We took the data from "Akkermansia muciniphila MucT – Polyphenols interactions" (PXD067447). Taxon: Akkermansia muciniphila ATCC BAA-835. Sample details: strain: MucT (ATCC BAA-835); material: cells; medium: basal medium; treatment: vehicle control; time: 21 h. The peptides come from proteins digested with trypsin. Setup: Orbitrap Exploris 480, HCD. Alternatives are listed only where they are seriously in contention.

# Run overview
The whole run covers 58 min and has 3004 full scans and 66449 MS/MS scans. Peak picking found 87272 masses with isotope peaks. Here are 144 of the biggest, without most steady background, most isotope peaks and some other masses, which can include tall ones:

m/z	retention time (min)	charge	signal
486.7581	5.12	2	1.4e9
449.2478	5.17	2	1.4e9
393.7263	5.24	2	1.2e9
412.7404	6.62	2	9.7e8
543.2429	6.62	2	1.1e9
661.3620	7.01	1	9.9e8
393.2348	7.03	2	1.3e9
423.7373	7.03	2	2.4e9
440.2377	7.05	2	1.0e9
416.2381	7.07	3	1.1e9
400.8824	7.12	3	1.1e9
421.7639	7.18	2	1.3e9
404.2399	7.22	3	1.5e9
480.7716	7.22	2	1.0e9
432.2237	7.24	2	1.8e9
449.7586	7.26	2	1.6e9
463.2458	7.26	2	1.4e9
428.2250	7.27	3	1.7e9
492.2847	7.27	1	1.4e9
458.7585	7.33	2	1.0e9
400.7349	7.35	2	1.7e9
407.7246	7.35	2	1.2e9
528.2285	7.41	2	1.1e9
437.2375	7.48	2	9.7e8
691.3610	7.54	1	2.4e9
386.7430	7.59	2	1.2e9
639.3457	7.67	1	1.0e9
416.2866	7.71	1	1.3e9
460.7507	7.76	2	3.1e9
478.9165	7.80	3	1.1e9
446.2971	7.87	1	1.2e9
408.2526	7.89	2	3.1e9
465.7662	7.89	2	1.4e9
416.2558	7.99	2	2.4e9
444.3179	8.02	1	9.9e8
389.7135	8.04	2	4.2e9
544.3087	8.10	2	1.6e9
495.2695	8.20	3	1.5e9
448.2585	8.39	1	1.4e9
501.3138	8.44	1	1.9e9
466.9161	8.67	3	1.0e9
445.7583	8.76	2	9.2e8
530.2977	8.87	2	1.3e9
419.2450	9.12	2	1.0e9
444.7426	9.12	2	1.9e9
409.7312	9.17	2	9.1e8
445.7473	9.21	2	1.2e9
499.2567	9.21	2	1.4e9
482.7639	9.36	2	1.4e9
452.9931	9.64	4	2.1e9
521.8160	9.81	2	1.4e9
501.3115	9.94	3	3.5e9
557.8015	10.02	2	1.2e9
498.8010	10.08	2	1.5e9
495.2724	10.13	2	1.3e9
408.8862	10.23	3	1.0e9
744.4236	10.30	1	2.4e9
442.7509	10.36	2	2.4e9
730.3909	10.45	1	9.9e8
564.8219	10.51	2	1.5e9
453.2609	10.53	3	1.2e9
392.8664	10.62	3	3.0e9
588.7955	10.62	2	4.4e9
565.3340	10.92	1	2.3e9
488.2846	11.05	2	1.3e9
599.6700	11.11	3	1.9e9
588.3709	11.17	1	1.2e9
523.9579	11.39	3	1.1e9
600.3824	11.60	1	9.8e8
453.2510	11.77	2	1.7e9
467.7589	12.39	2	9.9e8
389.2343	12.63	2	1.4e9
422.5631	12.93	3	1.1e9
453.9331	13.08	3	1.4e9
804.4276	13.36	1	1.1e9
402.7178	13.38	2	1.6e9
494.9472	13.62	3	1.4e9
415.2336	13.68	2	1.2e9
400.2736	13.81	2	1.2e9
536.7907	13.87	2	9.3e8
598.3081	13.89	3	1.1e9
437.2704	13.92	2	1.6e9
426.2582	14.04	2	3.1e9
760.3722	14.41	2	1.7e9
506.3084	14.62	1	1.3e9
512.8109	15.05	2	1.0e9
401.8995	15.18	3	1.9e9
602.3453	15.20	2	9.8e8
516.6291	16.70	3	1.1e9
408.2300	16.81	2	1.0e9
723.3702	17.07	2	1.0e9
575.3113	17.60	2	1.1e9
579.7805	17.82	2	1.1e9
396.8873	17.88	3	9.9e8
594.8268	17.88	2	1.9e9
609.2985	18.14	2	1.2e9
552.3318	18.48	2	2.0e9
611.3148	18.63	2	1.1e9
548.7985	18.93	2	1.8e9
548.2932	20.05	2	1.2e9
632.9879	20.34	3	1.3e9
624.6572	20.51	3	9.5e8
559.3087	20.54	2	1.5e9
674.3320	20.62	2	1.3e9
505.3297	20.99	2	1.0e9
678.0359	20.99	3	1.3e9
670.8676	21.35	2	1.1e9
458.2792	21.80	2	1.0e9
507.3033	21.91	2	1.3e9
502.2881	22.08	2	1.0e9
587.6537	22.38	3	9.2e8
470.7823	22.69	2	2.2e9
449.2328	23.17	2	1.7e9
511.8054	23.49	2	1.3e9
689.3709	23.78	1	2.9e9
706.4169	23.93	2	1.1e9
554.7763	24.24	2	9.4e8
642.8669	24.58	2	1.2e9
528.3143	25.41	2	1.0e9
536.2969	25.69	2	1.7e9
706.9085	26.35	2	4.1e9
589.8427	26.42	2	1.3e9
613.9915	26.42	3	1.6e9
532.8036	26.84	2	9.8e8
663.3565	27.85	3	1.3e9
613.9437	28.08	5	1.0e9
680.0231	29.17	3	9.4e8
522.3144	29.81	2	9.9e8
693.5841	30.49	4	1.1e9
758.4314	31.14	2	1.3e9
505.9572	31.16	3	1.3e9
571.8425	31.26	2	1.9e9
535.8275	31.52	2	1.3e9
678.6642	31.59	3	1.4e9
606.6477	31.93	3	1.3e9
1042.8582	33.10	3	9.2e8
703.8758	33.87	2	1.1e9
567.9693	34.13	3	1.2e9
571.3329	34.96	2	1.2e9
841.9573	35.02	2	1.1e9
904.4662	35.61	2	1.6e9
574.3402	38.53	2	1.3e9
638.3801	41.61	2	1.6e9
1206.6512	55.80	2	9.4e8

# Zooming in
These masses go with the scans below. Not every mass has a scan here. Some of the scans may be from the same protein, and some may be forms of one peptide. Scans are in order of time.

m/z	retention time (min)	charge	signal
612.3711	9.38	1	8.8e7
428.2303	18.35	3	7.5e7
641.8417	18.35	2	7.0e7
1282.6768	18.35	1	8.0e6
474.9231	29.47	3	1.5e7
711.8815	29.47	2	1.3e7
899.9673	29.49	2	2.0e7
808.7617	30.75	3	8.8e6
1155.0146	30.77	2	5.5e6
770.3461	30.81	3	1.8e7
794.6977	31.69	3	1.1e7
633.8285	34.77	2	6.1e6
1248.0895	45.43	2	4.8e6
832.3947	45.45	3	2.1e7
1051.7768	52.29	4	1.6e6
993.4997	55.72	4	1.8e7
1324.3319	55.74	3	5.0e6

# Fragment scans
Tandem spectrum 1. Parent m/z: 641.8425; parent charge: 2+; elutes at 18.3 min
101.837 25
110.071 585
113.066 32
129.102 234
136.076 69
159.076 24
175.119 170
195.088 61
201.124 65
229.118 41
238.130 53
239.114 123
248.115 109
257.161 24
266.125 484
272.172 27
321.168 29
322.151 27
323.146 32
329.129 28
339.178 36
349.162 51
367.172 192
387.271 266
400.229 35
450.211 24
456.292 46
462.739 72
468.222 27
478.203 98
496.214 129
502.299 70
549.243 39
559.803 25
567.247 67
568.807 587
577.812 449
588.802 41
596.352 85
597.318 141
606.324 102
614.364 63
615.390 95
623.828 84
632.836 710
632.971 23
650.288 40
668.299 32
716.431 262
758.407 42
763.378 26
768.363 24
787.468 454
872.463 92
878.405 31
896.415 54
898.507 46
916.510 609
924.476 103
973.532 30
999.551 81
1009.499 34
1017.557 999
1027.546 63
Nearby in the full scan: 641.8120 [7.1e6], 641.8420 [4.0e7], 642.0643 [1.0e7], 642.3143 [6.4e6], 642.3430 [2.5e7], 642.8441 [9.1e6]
Assignments: 110.07 imm(H) | 175.12 y1+ | 195.09 internal GH | 201.12 internal ID-CO | 229.12 internal ID | 238.13 a3+ | 239.11 internal HT | 248.12 b3-H2O+ | 257.16 y2-NH3+ | 266.13 b3+ | 339.18 a4+ | 349.16 b4-H2O+ | 367.17 b4+ | 387.27 y3+ | 468.22 a5+ | 478.20 b5-H2O+ | 496.21 b5+ | 502.30 y4+ | 549.24 b6-H2O+ | 567.25 b6+ | 568.81 y10-H2O++ | 577.81 y10++ | 597.32 y11-H2O++ | 606.32 y11++ | 632.84 precursor-H2O++ | 650.29 b7-H2O+ | 668.30 b7+ | 716.43 y6+ | 763.38 b8-H2O+ | 787.47 y7+ | 878.41 b9-H2O+ | 896.42 b9+ | 898.51 y8-H2O+ | 916.51 y8+ | 999.55 y9-H2O+ | 1009.50 b10+ | 1017.56 y9+
Suggested sequence: AGHTEATIDLVR
P(correct): 99%

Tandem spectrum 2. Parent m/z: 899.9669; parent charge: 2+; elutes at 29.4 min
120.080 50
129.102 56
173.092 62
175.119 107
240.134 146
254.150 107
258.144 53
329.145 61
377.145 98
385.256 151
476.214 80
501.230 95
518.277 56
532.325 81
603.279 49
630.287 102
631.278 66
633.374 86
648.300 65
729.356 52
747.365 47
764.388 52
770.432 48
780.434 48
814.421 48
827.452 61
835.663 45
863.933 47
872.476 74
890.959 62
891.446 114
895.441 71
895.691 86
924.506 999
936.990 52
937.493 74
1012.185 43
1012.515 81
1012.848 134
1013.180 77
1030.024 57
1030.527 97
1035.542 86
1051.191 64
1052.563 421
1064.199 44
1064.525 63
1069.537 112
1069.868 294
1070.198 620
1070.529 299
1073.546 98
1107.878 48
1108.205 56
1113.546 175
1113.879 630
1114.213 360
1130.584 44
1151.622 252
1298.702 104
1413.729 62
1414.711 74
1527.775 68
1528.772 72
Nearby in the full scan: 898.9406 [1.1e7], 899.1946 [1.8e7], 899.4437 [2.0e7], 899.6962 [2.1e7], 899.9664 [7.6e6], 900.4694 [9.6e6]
Assignments: 120.08 imm(F) | 173.09 b2+ | 175.12 y1+ | 254.15 b3-H2O+ | 329.15 internal VND | 377.15 internal NDF | 385.26 y3+ | 476.21 internal VNDF | 501.23 b5+ | 518.28 y9-NH3++ | 532.33 y4+ | 630.29 b6-H2O+ | 631.28 b6-NH3+ | 633.37 y5+ | 648.30 b6+ | 729.36 b7-H2O+ | 747.37 b7+ | 764.39 y13++ | 770.43 y6+ | 827.45 y7+ | 890.96 precursor-H2O++ | 891.45 precursor-NH3++ | 924.51 y8+ | 1035.54 y9-NH3+ | 1052.56 y9+ | 1151.62 y10+ | 1298.70 y11+ | 1413.73 y12+ | 1527.78 y13+ | 1528.77 y13+ isotope
Suggested sequence: ATVNDFVQPGHTFPLR
P(correct): 99%

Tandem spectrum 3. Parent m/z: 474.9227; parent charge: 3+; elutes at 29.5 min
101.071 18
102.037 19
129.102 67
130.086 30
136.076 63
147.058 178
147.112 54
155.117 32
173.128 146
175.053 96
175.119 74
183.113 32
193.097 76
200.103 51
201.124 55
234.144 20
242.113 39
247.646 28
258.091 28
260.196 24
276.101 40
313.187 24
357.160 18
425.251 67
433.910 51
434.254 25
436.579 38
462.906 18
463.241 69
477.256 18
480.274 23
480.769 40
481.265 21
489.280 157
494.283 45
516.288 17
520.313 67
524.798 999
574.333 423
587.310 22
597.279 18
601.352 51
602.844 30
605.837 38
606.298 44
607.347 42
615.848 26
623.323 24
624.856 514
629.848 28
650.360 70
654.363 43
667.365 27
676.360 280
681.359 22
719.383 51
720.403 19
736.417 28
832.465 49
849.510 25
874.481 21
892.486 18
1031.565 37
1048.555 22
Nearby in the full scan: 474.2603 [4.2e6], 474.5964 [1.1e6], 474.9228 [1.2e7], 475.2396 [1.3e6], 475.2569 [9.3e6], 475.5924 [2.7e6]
Assignments: 101.07 imm(Q) | 136.08 imm(Y) | 147.06 a2+ | 173.13 internal TV-CO | 175.05 b2+ | 175.12 y1+ | 183.11 internal TV-H2O | 200.10 internal AQ | 201.12 internal TV | 247.65 y3++ | 258.09 b3-H2O+ | 276.10 b3+ | 313.19 internal AQL | 357.16 b4-H2O+ | 425.25 y6++ | 477.26 y3-NH3+ | 480.27 y7-H2O++ | 480.77 y7-NH3++ | 489.28 y7++ | 494.28 y3+ | 516.29 y8-NH3++ | 524.80 y8++ | 574.33 y9++ | 606.30 y4-NH3+ | 615.85 y10-H2O++ | 623.32 y4+ | 624.86 y10++ | 676.36 y11++ | 719.38 y5-NH3+ | 736.42 y5+ | 832.47 y6-NH3+ | 1031.57 y8-NH3+
Suggested sequence: ACTVAQLIEYRR
P(correct): 99%

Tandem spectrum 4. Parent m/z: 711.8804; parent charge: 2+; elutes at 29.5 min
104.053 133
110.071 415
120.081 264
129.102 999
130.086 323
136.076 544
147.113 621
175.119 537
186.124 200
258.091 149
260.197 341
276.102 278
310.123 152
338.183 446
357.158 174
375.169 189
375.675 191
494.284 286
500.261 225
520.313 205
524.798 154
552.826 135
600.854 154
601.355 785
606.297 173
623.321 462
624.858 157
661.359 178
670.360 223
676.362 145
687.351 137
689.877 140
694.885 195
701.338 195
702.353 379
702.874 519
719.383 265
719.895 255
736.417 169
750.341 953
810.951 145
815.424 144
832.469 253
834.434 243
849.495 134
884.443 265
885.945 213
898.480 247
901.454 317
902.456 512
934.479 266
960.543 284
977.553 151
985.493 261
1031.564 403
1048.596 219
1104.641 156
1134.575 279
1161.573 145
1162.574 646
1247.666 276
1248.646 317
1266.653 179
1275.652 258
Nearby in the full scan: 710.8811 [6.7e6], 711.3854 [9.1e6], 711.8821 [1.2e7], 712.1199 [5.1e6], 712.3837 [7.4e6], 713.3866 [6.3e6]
The same neutral mass as scan 3, at another charge and at about the same time. The peaks in common include that scan's b3+, y1+, y3+, y4+, y5+, y8++, y10++ and y11++.
Assignments: 136.08 imm(Y) | 175.12 y1+ | 258.09 b3-H2O+ | 276.10 b3+ | 357.16 b4-H2O+ | 375.17 b4+ | 494.28 y3+ | 524.80 y8++ | 606.30 y4-NH3+ | 623.32 y4+ | 624.86 y10++ | 676.36 y11++ | 687.35 b7+ | 702.87 precursor-H2O++ | 719.38 y5-NH3+ | 736.42 y5+ | 832.47 y6-NH3+ | 849.50 y6+ | 977.55 y7+ | 1031.56 y8-NH3+ | 1048.60 y8+ | 1248.65 b11+
Suggested sequence: ACTVAQLIEYRR
P(correct): 99%
Further peaks fit a co-eluting peptide: NPARFDISPYLK (2+, m/z 710.89): 147.11 y1+ | 260.20 y2+ | 520.31 y4+ | 701.34 b6+ | 901.45 b8+ | 1161.57 b10+

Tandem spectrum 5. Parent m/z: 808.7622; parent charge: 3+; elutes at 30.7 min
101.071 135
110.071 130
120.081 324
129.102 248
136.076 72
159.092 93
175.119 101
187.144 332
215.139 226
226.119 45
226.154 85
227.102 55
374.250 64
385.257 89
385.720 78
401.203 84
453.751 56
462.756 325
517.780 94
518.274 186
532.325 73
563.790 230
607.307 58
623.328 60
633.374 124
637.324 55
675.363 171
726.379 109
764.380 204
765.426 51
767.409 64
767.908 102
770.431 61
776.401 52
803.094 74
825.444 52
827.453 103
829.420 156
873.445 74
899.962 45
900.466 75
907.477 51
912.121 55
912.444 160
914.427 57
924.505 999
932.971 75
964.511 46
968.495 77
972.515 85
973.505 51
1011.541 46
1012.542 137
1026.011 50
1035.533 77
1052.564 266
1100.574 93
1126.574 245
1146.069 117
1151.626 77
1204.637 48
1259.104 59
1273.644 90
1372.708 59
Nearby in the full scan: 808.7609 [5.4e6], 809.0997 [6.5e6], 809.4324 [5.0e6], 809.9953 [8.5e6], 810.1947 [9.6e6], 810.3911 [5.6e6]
Against scan 2, the neutral mass is about 625.35 Da heavier. Shared peaks include that scan's y3+, y4+, y5+, y6+, y7+, y8+, y9+ and y10+. Shifted by that mass: scan 2's b5+ to 1126.57 (b11+ here), b6+ to 1273.64 (b12+ here), b7+ to 1372.71 (b13+ here).
Assignments: 101.07 imm(Q) | 110.07 imm(H) | 120.08 imm(F) | 175.12 y1+ | 187.14 a2+ | 215.14 b2+ | 226.12 internal QP | 226.15 internal PK | 385.26 y3+ | 385.72 y6++ | 401.20 b4+ | 453.75 y8-H2O++ | 462.76 y8++ | 517.78 y9-H2O++ | 518.27 y9-NH3++ | 532.33 y4+ | 563.79 b11++ | 633.37 y5+ | 637.32 b12++ | 770.43 y6+ | 827.45 y7+ | 899.96 y16++ | 900.47 y16++ isotope | 907.48 y8-NH3+ | 924.51 y8+ | 1011.54 b10+ | 1012.54 y18++ | 1035.53 y9-NH3+ | 1052.56 y9+ | 1126.57 b11+ | 1151.63 y10+ | 1273.64 b12+ | 1372.71 b13+
Suggested sequence: TLADPKATVNDFVQPGHTFPLR
P(correct): 99%

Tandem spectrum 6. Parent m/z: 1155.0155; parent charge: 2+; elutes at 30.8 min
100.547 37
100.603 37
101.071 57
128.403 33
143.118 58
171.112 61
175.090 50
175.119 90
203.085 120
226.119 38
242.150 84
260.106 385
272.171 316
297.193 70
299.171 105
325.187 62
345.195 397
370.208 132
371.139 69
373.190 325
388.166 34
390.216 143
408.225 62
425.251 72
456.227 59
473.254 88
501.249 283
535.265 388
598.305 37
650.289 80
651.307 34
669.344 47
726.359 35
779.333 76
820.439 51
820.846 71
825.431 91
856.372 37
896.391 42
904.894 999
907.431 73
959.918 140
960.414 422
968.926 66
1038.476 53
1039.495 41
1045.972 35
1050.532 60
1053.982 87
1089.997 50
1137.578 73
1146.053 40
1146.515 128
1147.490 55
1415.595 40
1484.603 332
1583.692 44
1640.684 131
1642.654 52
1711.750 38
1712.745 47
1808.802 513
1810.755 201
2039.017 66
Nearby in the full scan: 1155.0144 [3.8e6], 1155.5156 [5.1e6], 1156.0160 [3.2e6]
Assignments: 101.07 imm(Q) | 143.12 internal GL-CO | 171.11 internal GL | 175.09 a2+ | 175.12 y1+ | 203.09 b2+ | 226.12 internal QP | 242.15 internal LQ | 260.11 b3+ | 299.17 internal GLQ | 325.19 internal PAGV | 345.20 a4+ | 370.21 internal AGLQ | 373.19 b4+ | 473.25 a5+ | 501.25 b5+ | 535.27 y5+ | 598.31 b6+ | 650.29 y6+ | 669.34 b7+ | 726.36 b8+ | 779.33 y7+ | 820.85 y15++ | 825.43 b9+ | 856.37 y16++ | 896.39 y17-NH3++ | 904.89 y17++ | 907.43 y8+ | 959.92 y18-H2O++ | 960.41 y18-NH3++ | 968.93 y18++ | 1053.98 y20++ | 1146.52 precursor-NH3++ | 1484.60 y13+ | 1583.69 y14+ | 1640.68 y15+ | 1711.75 y16+ | 1712.75 y16+ isotope | 1808.80 y17+
Suggested sequence: MAGLQPAGVCCE(-h2o)IM(ox)KEDGTMAR
P(correct): 85%

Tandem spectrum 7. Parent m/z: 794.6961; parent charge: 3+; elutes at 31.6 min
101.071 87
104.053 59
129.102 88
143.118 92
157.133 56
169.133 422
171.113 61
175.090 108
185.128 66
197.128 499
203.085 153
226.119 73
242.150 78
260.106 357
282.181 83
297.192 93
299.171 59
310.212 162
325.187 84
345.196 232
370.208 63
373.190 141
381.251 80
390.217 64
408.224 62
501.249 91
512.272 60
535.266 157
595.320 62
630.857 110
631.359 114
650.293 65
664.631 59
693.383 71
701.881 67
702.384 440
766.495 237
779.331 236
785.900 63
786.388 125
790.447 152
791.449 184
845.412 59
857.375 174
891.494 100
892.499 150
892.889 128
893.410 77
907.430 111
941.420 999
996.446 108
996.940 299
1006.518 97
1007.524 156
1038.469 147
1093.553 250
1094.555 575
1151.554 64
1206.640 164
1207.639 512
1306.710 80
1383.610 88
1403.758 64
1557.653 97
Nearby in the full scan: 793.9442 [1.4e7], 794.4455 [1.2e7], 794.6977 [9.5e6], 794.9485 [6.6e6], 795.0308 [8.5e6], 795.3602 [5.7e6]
Compared with scan 6, this peptide measures about 73.05 Da heavier. The peaks in common include scan 6's b2+, b3+, b4+, b5+, y5+, y6+, y7+ and y8+. Shifted by that mass, divided by the ion's charge: that scan's y13+ to 1557.65, y15++ to 857.38, y16++ to 892.89, y17++ to 941.42.
Assignments: 101.07 imm(Q) | 104.05 imm(M) | 175.09 a2+ | 203.09 b2+ | 226.12 internal PAG | 242.15 internal AGL | 260.11 b3+ | 299.17 internal GLQ | 325.19 internal PAGV | 345.20 a4+ | 370.21 internal AGLQ | 373.19 b4+ | 501.25 b5+ | 535.27 y5+ | 650.29 y6+ | 779.33 y7+ | 857.38 y15++ | 892.89 y16++ | 907.43 y8+ | 941.42 y17++ | 996.45 y18-H2O++ | 996.94 y18-NH3++ | 1038.47 y9+ | 1151.55 y10+ | 1383.61 y12+ | 1557.65 y13+
Suggested sequence: MAGLQPAGVC(pam)CEIMKEDGTMAR
P(correct): 90%

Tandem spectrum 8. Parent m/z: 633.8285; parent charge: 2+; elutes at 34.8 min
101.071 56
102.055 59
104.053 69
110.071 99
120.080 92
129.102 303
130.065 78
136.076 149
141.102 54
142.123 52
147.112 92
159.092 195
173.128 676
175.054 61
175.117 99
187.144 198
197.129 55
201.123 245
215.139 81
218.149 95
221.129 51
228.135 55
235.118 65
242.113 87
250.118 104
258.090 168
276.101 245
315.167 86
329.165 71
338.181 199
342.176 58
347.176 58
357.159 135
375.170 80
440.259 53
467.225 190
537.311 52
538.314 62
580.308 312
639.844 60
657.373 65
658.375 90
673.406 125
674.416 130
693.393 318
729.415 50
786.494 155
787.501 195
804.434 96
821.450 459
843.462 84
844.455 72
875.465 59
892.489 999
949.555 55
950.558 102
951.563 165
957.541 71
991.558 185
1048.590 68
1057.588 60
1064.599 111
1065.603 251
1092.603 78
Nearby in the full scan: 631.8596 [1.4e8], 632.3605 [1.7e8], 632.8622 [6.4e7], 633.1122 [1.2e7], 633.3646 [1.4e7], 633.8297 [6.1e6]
Compared with scan 4, this peptide measures about 156.10 Da lighter. Recurring here: that scan's b3+, b4+ and y1+. Shifted by that mass: scan 4's y3+ to 338.18 (y2+ here), y4+ to 467.23 (y3+ here), y5+ to 580.31 (y4+ here), y6+ to 693.39 (y5+ here), y7+ to 821.45 (y6+ here).
Assignments: 101.07 imm(Q) | 102.06 imm(E) | 136.08 imm(Y) | 173.13 internal TV-CO | 175.05 b2+ | 175.12 y1+ | 201.12 internal TV | 258.09 b3-H2O+ | 276.10 b3+ | 338.18 y2+ | 347.18 a4+ | 357.16 b4-H2O+ | 375.17 b4+ | 467.23 y3+ | 580.31 y4+ | 693.39 y5+ | 821.45 y6+ | 875.47 y7-NH3+ | 892.49 y7+ | 991.56 y8+ | 1092.60 y9+
Suggested sequence: ACTVAQLIEYR
P(correct): 99%

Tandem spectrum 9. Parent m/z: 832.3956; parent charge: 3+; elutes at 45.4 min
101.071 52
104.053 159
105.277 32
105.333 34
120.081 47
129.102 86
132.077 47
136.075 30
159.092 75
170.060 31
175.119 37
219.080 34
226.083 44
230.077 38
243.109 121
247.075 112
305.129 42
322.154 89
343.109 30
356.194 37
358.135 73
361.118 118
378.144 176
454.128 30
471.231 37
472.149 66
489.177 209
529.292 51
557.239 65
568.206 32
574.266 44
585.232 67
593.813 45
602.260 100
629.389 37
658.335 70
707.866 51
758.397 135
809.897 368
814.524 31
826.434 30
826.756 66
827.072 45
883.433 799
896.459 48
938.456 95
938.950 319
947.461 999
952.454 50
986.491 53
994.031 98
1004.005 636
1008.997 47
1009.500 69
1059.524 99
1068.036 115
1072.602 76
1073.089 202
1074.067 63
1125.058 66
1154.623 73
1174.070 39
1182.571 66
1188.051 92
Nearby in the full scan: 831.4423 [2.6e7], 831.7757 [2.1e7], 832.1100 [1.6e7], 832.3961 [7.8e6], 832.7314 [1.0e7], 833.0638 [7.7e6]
Assignments: 101.07 imm(Q) | 104.05 imm(M) | 120.08 imm(F) | 175.12 y1+ | 219.08 a2+ | 230.08 internal DN | 243.11 internal NQ | 247.08 b2+ | 343.11 b3-H2O+ | 356.19 internal NQL | 358.14 internal DNQ | 361.12 b3+ | 472.15 b4-NH3+ | 489.18 b4+ | 529.29 y9++ | 574.27 a5+ | 585.23 b5-NH3+ | 593.81 y10++ | 602.26 b5+ | 629.39 y5+ | 658.34 y11++ | 707.87 y12++ | 758.40 y13++ | 809.90 y14++ | 883.43 y15++ | 938.46 y16-H2O++ | 938.95 y16-NH3++ | 947.46 y16++ | 1004.01 y17++ | 1059.52 y18-NH3++ | 1068.04 y18++ | 1125.06 y19++ | 1182.57 y20++
Suggested sequence: MDNQLQFCTVEEAVEEIRQGR
P(correct): 99%

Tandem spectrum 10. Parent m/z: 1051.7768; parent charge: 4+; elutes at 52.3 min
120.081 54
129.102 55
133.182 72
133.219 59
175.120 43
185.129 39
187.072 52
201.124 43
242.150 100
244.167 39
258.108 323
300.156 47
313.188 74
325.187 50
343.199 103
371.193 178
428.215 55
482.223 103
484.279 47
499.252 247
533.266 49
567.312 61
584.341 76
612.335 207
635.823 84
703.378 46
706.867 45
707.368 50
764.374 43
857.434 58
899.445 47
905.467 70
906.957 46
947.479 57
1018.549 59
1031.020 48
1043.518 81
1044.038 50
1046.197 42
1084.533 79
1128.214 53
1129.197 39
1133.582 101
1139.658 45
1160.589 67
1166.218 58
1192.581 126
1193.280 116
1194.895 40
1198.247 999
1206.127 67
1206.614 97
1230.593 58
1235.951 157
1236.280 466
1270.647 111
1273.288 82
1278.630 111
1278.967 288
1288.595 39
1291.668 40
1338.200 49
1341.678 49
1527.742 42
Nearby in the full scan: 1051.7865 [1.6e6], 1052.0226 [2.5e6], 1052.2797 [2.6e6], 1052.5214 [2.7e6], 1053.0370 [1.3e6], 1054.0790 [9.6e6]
Assignments: 120.08 imm(F) | 175.12 y1+ | 185.13 internal AL | 187.07 b2+ | 201.12 internal TV | 242.15 internal LQ | 258.11 b3+ | 300.16 internal DAL | 313.19 internal ALQ | 343.20 a4+ | 371.19 b4+ | 428.22 internal DALQ | 482.22 b5-NH3+ | 499.25 b5+ | 533.27 y5+ | 584.34 a6+ | 612.34 b6+ | 635.82 y12++ | 703.38 y7+ | 706.87 y14++ | 707.37 y14++ isotope | 764.37 y15++ | 857.43 y17++ | 905.47 y9+ | 906.96 y18++ | 1018.55 y10+ | 1031.02 y20++ | 1084.53 y31+++ | 1128.21 y32+++ | 1133.58 y11+ | 1160.59 y23++ | 1198.25 y34+++ | 1235.95 y35+++ | 1236.28 y35+++ isotope | 1270.65 y12+ | 1278.63 y36+++ | 1278.97 y36+++ isotope | 1341.68 y13+ | 1527.74 y15+
Suggested sequence: ADALQLPLMTSVNRENMSTAFTVSVDAAHDITTGISAAER
P(correct): 99%

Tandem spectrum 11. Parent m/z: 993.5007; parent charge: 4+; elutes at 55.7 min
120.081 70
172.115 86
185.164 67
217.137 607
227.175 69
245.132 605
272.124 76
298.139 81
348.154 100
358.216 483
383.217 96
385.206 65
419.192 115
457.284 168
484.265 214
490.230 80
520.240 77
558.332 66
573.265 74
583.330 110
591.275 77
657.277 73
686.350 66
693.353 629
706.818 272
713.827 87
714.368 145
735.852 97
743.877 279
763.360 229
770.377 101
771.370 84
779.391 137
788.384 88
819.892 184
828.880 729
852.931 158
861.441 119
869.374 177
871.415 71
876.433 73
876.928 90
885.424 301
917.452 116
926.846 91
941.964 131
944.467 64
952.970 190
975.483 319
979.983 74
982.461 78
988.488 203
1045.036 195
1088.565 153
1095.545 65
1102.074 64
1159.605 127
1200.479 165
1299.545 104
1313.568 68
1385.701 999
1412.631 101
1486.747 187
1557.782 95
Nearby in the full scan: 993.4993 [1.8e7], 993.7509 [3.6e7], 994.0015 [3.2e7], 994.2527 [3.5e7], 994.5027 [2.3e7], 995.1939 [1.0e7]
Assignments: 120.08 imm(F) | 217.14 a2+ | 227.18 internal II | 245.13 b2+ | 272.12 internal AAE | 298.14 internal PEA | 348.15 internal AEF | 358.22 b3+ | 383.22 y3+ | 385.21 internal IAAE | 419.19 internal AAEF | 457.28 b4+ | 484.27 y4+ | 558.33 b5+ | 583.33 y5+ | 693.35 y12++ | 714.37 y6+ | 735.85 b13++ | 743.88 y13++ | 770.38 b7-H2O+ | 771.37 b14++ | 779.39 y14++ | 788.38 b7+ | 828.88 b15++ | 852.93 y15++ | 861.44 y7+ | 917.45 y16++ | 941.96 b17++ | 952.97 y17++ | 975.48 y8+ | 979.98 y18-NH3++ | 988.49 y18++ | 1045.04 y19++ | 1088.57 y9+ | 1159.61 y10+ | 1385.70 y12+ | 1486.75 y13+ | 1557.78 y14+
Suggested sequence: MIIVTDDPGRENEADLIIAAEFATPEAINFMVTHAR
P(correct): 99%

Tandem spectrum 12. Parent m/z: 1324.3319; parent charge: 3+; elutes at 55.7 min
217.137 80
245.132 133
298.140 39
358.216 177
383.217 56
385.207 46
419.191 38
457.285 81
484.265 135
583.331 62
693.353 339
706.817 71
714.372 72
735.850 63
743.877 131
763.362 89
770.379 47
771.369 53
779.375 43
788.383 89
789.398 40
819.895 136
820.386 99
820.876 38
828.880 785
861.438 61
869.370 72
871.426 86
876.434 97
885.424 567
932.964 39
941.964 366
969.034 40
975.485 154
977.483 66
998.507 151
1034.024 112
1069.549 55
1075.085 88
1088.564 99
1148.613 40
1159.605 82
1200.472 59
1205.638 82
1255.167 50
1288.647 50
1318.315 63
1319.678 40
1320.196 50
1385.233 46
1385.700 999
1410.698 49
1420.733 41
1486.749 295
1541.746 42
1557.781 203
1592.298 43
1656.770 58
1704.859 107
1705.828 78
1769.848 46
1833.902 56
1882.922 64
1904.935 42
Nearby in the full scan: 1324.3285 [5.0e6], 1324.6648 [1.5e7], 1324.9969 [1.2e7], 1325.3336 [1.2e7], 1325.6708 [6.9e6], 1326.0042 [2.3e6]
Same neutral mass as scan 11, in a different charge state and at about the same time. Shared peaks include scan 11's y8+, y9+, y10+, y12+, y12++, y13+, y13++ and y14+.
Assignments: 217.14 a2+ | 245.13 b2+ | 298.14 internal PEA | 358.22 b3+ | 383.22 y3+ | 385.21 internal IAAE | 419.19 internal AAEF | 457.29 b4+ | 484.27 y4+ | 583.33 y5+ | 693.35 y12++ | 714.37 y6+ | 735.85 b13++ | 743.88 y13++ | 770.38 b7-H2O+ | 771.37 b14++ | 788.38 b7+ | 828.88 b15++ | 861.44 y7+ | 932.96 b17-H2O++ | 941.96 b17++ | 975.49 y8+ | 998.51 b18++ | 1034.02 b19++ | 1069.55 b20++ | 1088.56 y9+ | 1159.61 y10+ | 1288.65 y11+ | 1318.32 precursor-H2O+++ | 1385.70 y12+ | 1486.75 y13+ | 1557.78 y14+ | 1592.30 y29++ | 1704.86 y15+ | 1769.85 b16+ | 1833.90 y16+ | 1882.92 b17+ | 1904.94 y17+
Suggested sequence: MIIVTDDPGRENEADLIIAAEFATPEAINFMVTHAR
P(correct): 99%

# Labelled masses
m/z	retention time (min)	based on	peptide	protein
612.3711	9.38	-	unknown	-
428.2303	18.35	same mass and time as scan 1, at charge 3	AGHTEATIDLVR	ribBA
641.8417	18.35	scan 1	AGHTEATIDLVR	ribBA
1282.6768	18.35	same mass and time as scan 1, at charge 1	AGHTEATIDLVR	ribBA
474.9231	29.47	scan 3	ACTVAQLIEYRR	ribBA
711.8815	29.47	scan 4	ACTVAQLIEYRR	ribBA
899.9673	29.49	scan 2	ATVNDFVQPGHTFPLR	ribBA
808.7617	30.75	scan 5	TLADPKATVNDFVQPGHTFPLR	ribBA
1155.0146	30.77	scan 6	MAGLQPAGVCCE(-h2o)IM(ox)KEDGTMAR	ribBA
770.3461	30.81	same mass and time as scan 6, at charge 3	MAGLQPAGVCCE(-h2o)IM(ox)KEDGTMAR	ribBA
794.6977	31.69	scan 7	MAGLQPAGVC(pam)CEIMKEDGTMAR	ribBA
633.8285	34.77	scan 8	ACTVAQLIEYR	ribBA
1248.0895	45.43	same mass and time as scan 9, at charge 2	MDNQLQFCTVEEAVEEIRQGR	ribBA
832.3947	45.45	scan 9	MDNQLQFCTVEEAVEEIRQGR	ribBA
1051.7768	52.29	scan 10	ADALQLPLMTSVNRENMSTAFTVSVDAAHDITTGISAAER	ribBA
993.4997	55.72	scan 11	MIIVTDDPGRENEADLIIAAEFATPEAINFMVTHAR	ribBA
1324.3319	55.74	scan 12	MIIVTDDPGRENEADLIIAAEFATPEAINFMVTHAR	ribBA

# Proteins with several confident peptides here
- Scans 1, 2, 3, 4, 5, 6, 7, 8, 9, 10, 11 and 12: 9 peptides of Riboflavin biosynthesis protein RibBA (ribBA, B2UNE8). These scans cover residues 1-57, 69-108, 114-135, 145-178 and 193-204 of its 400 residues.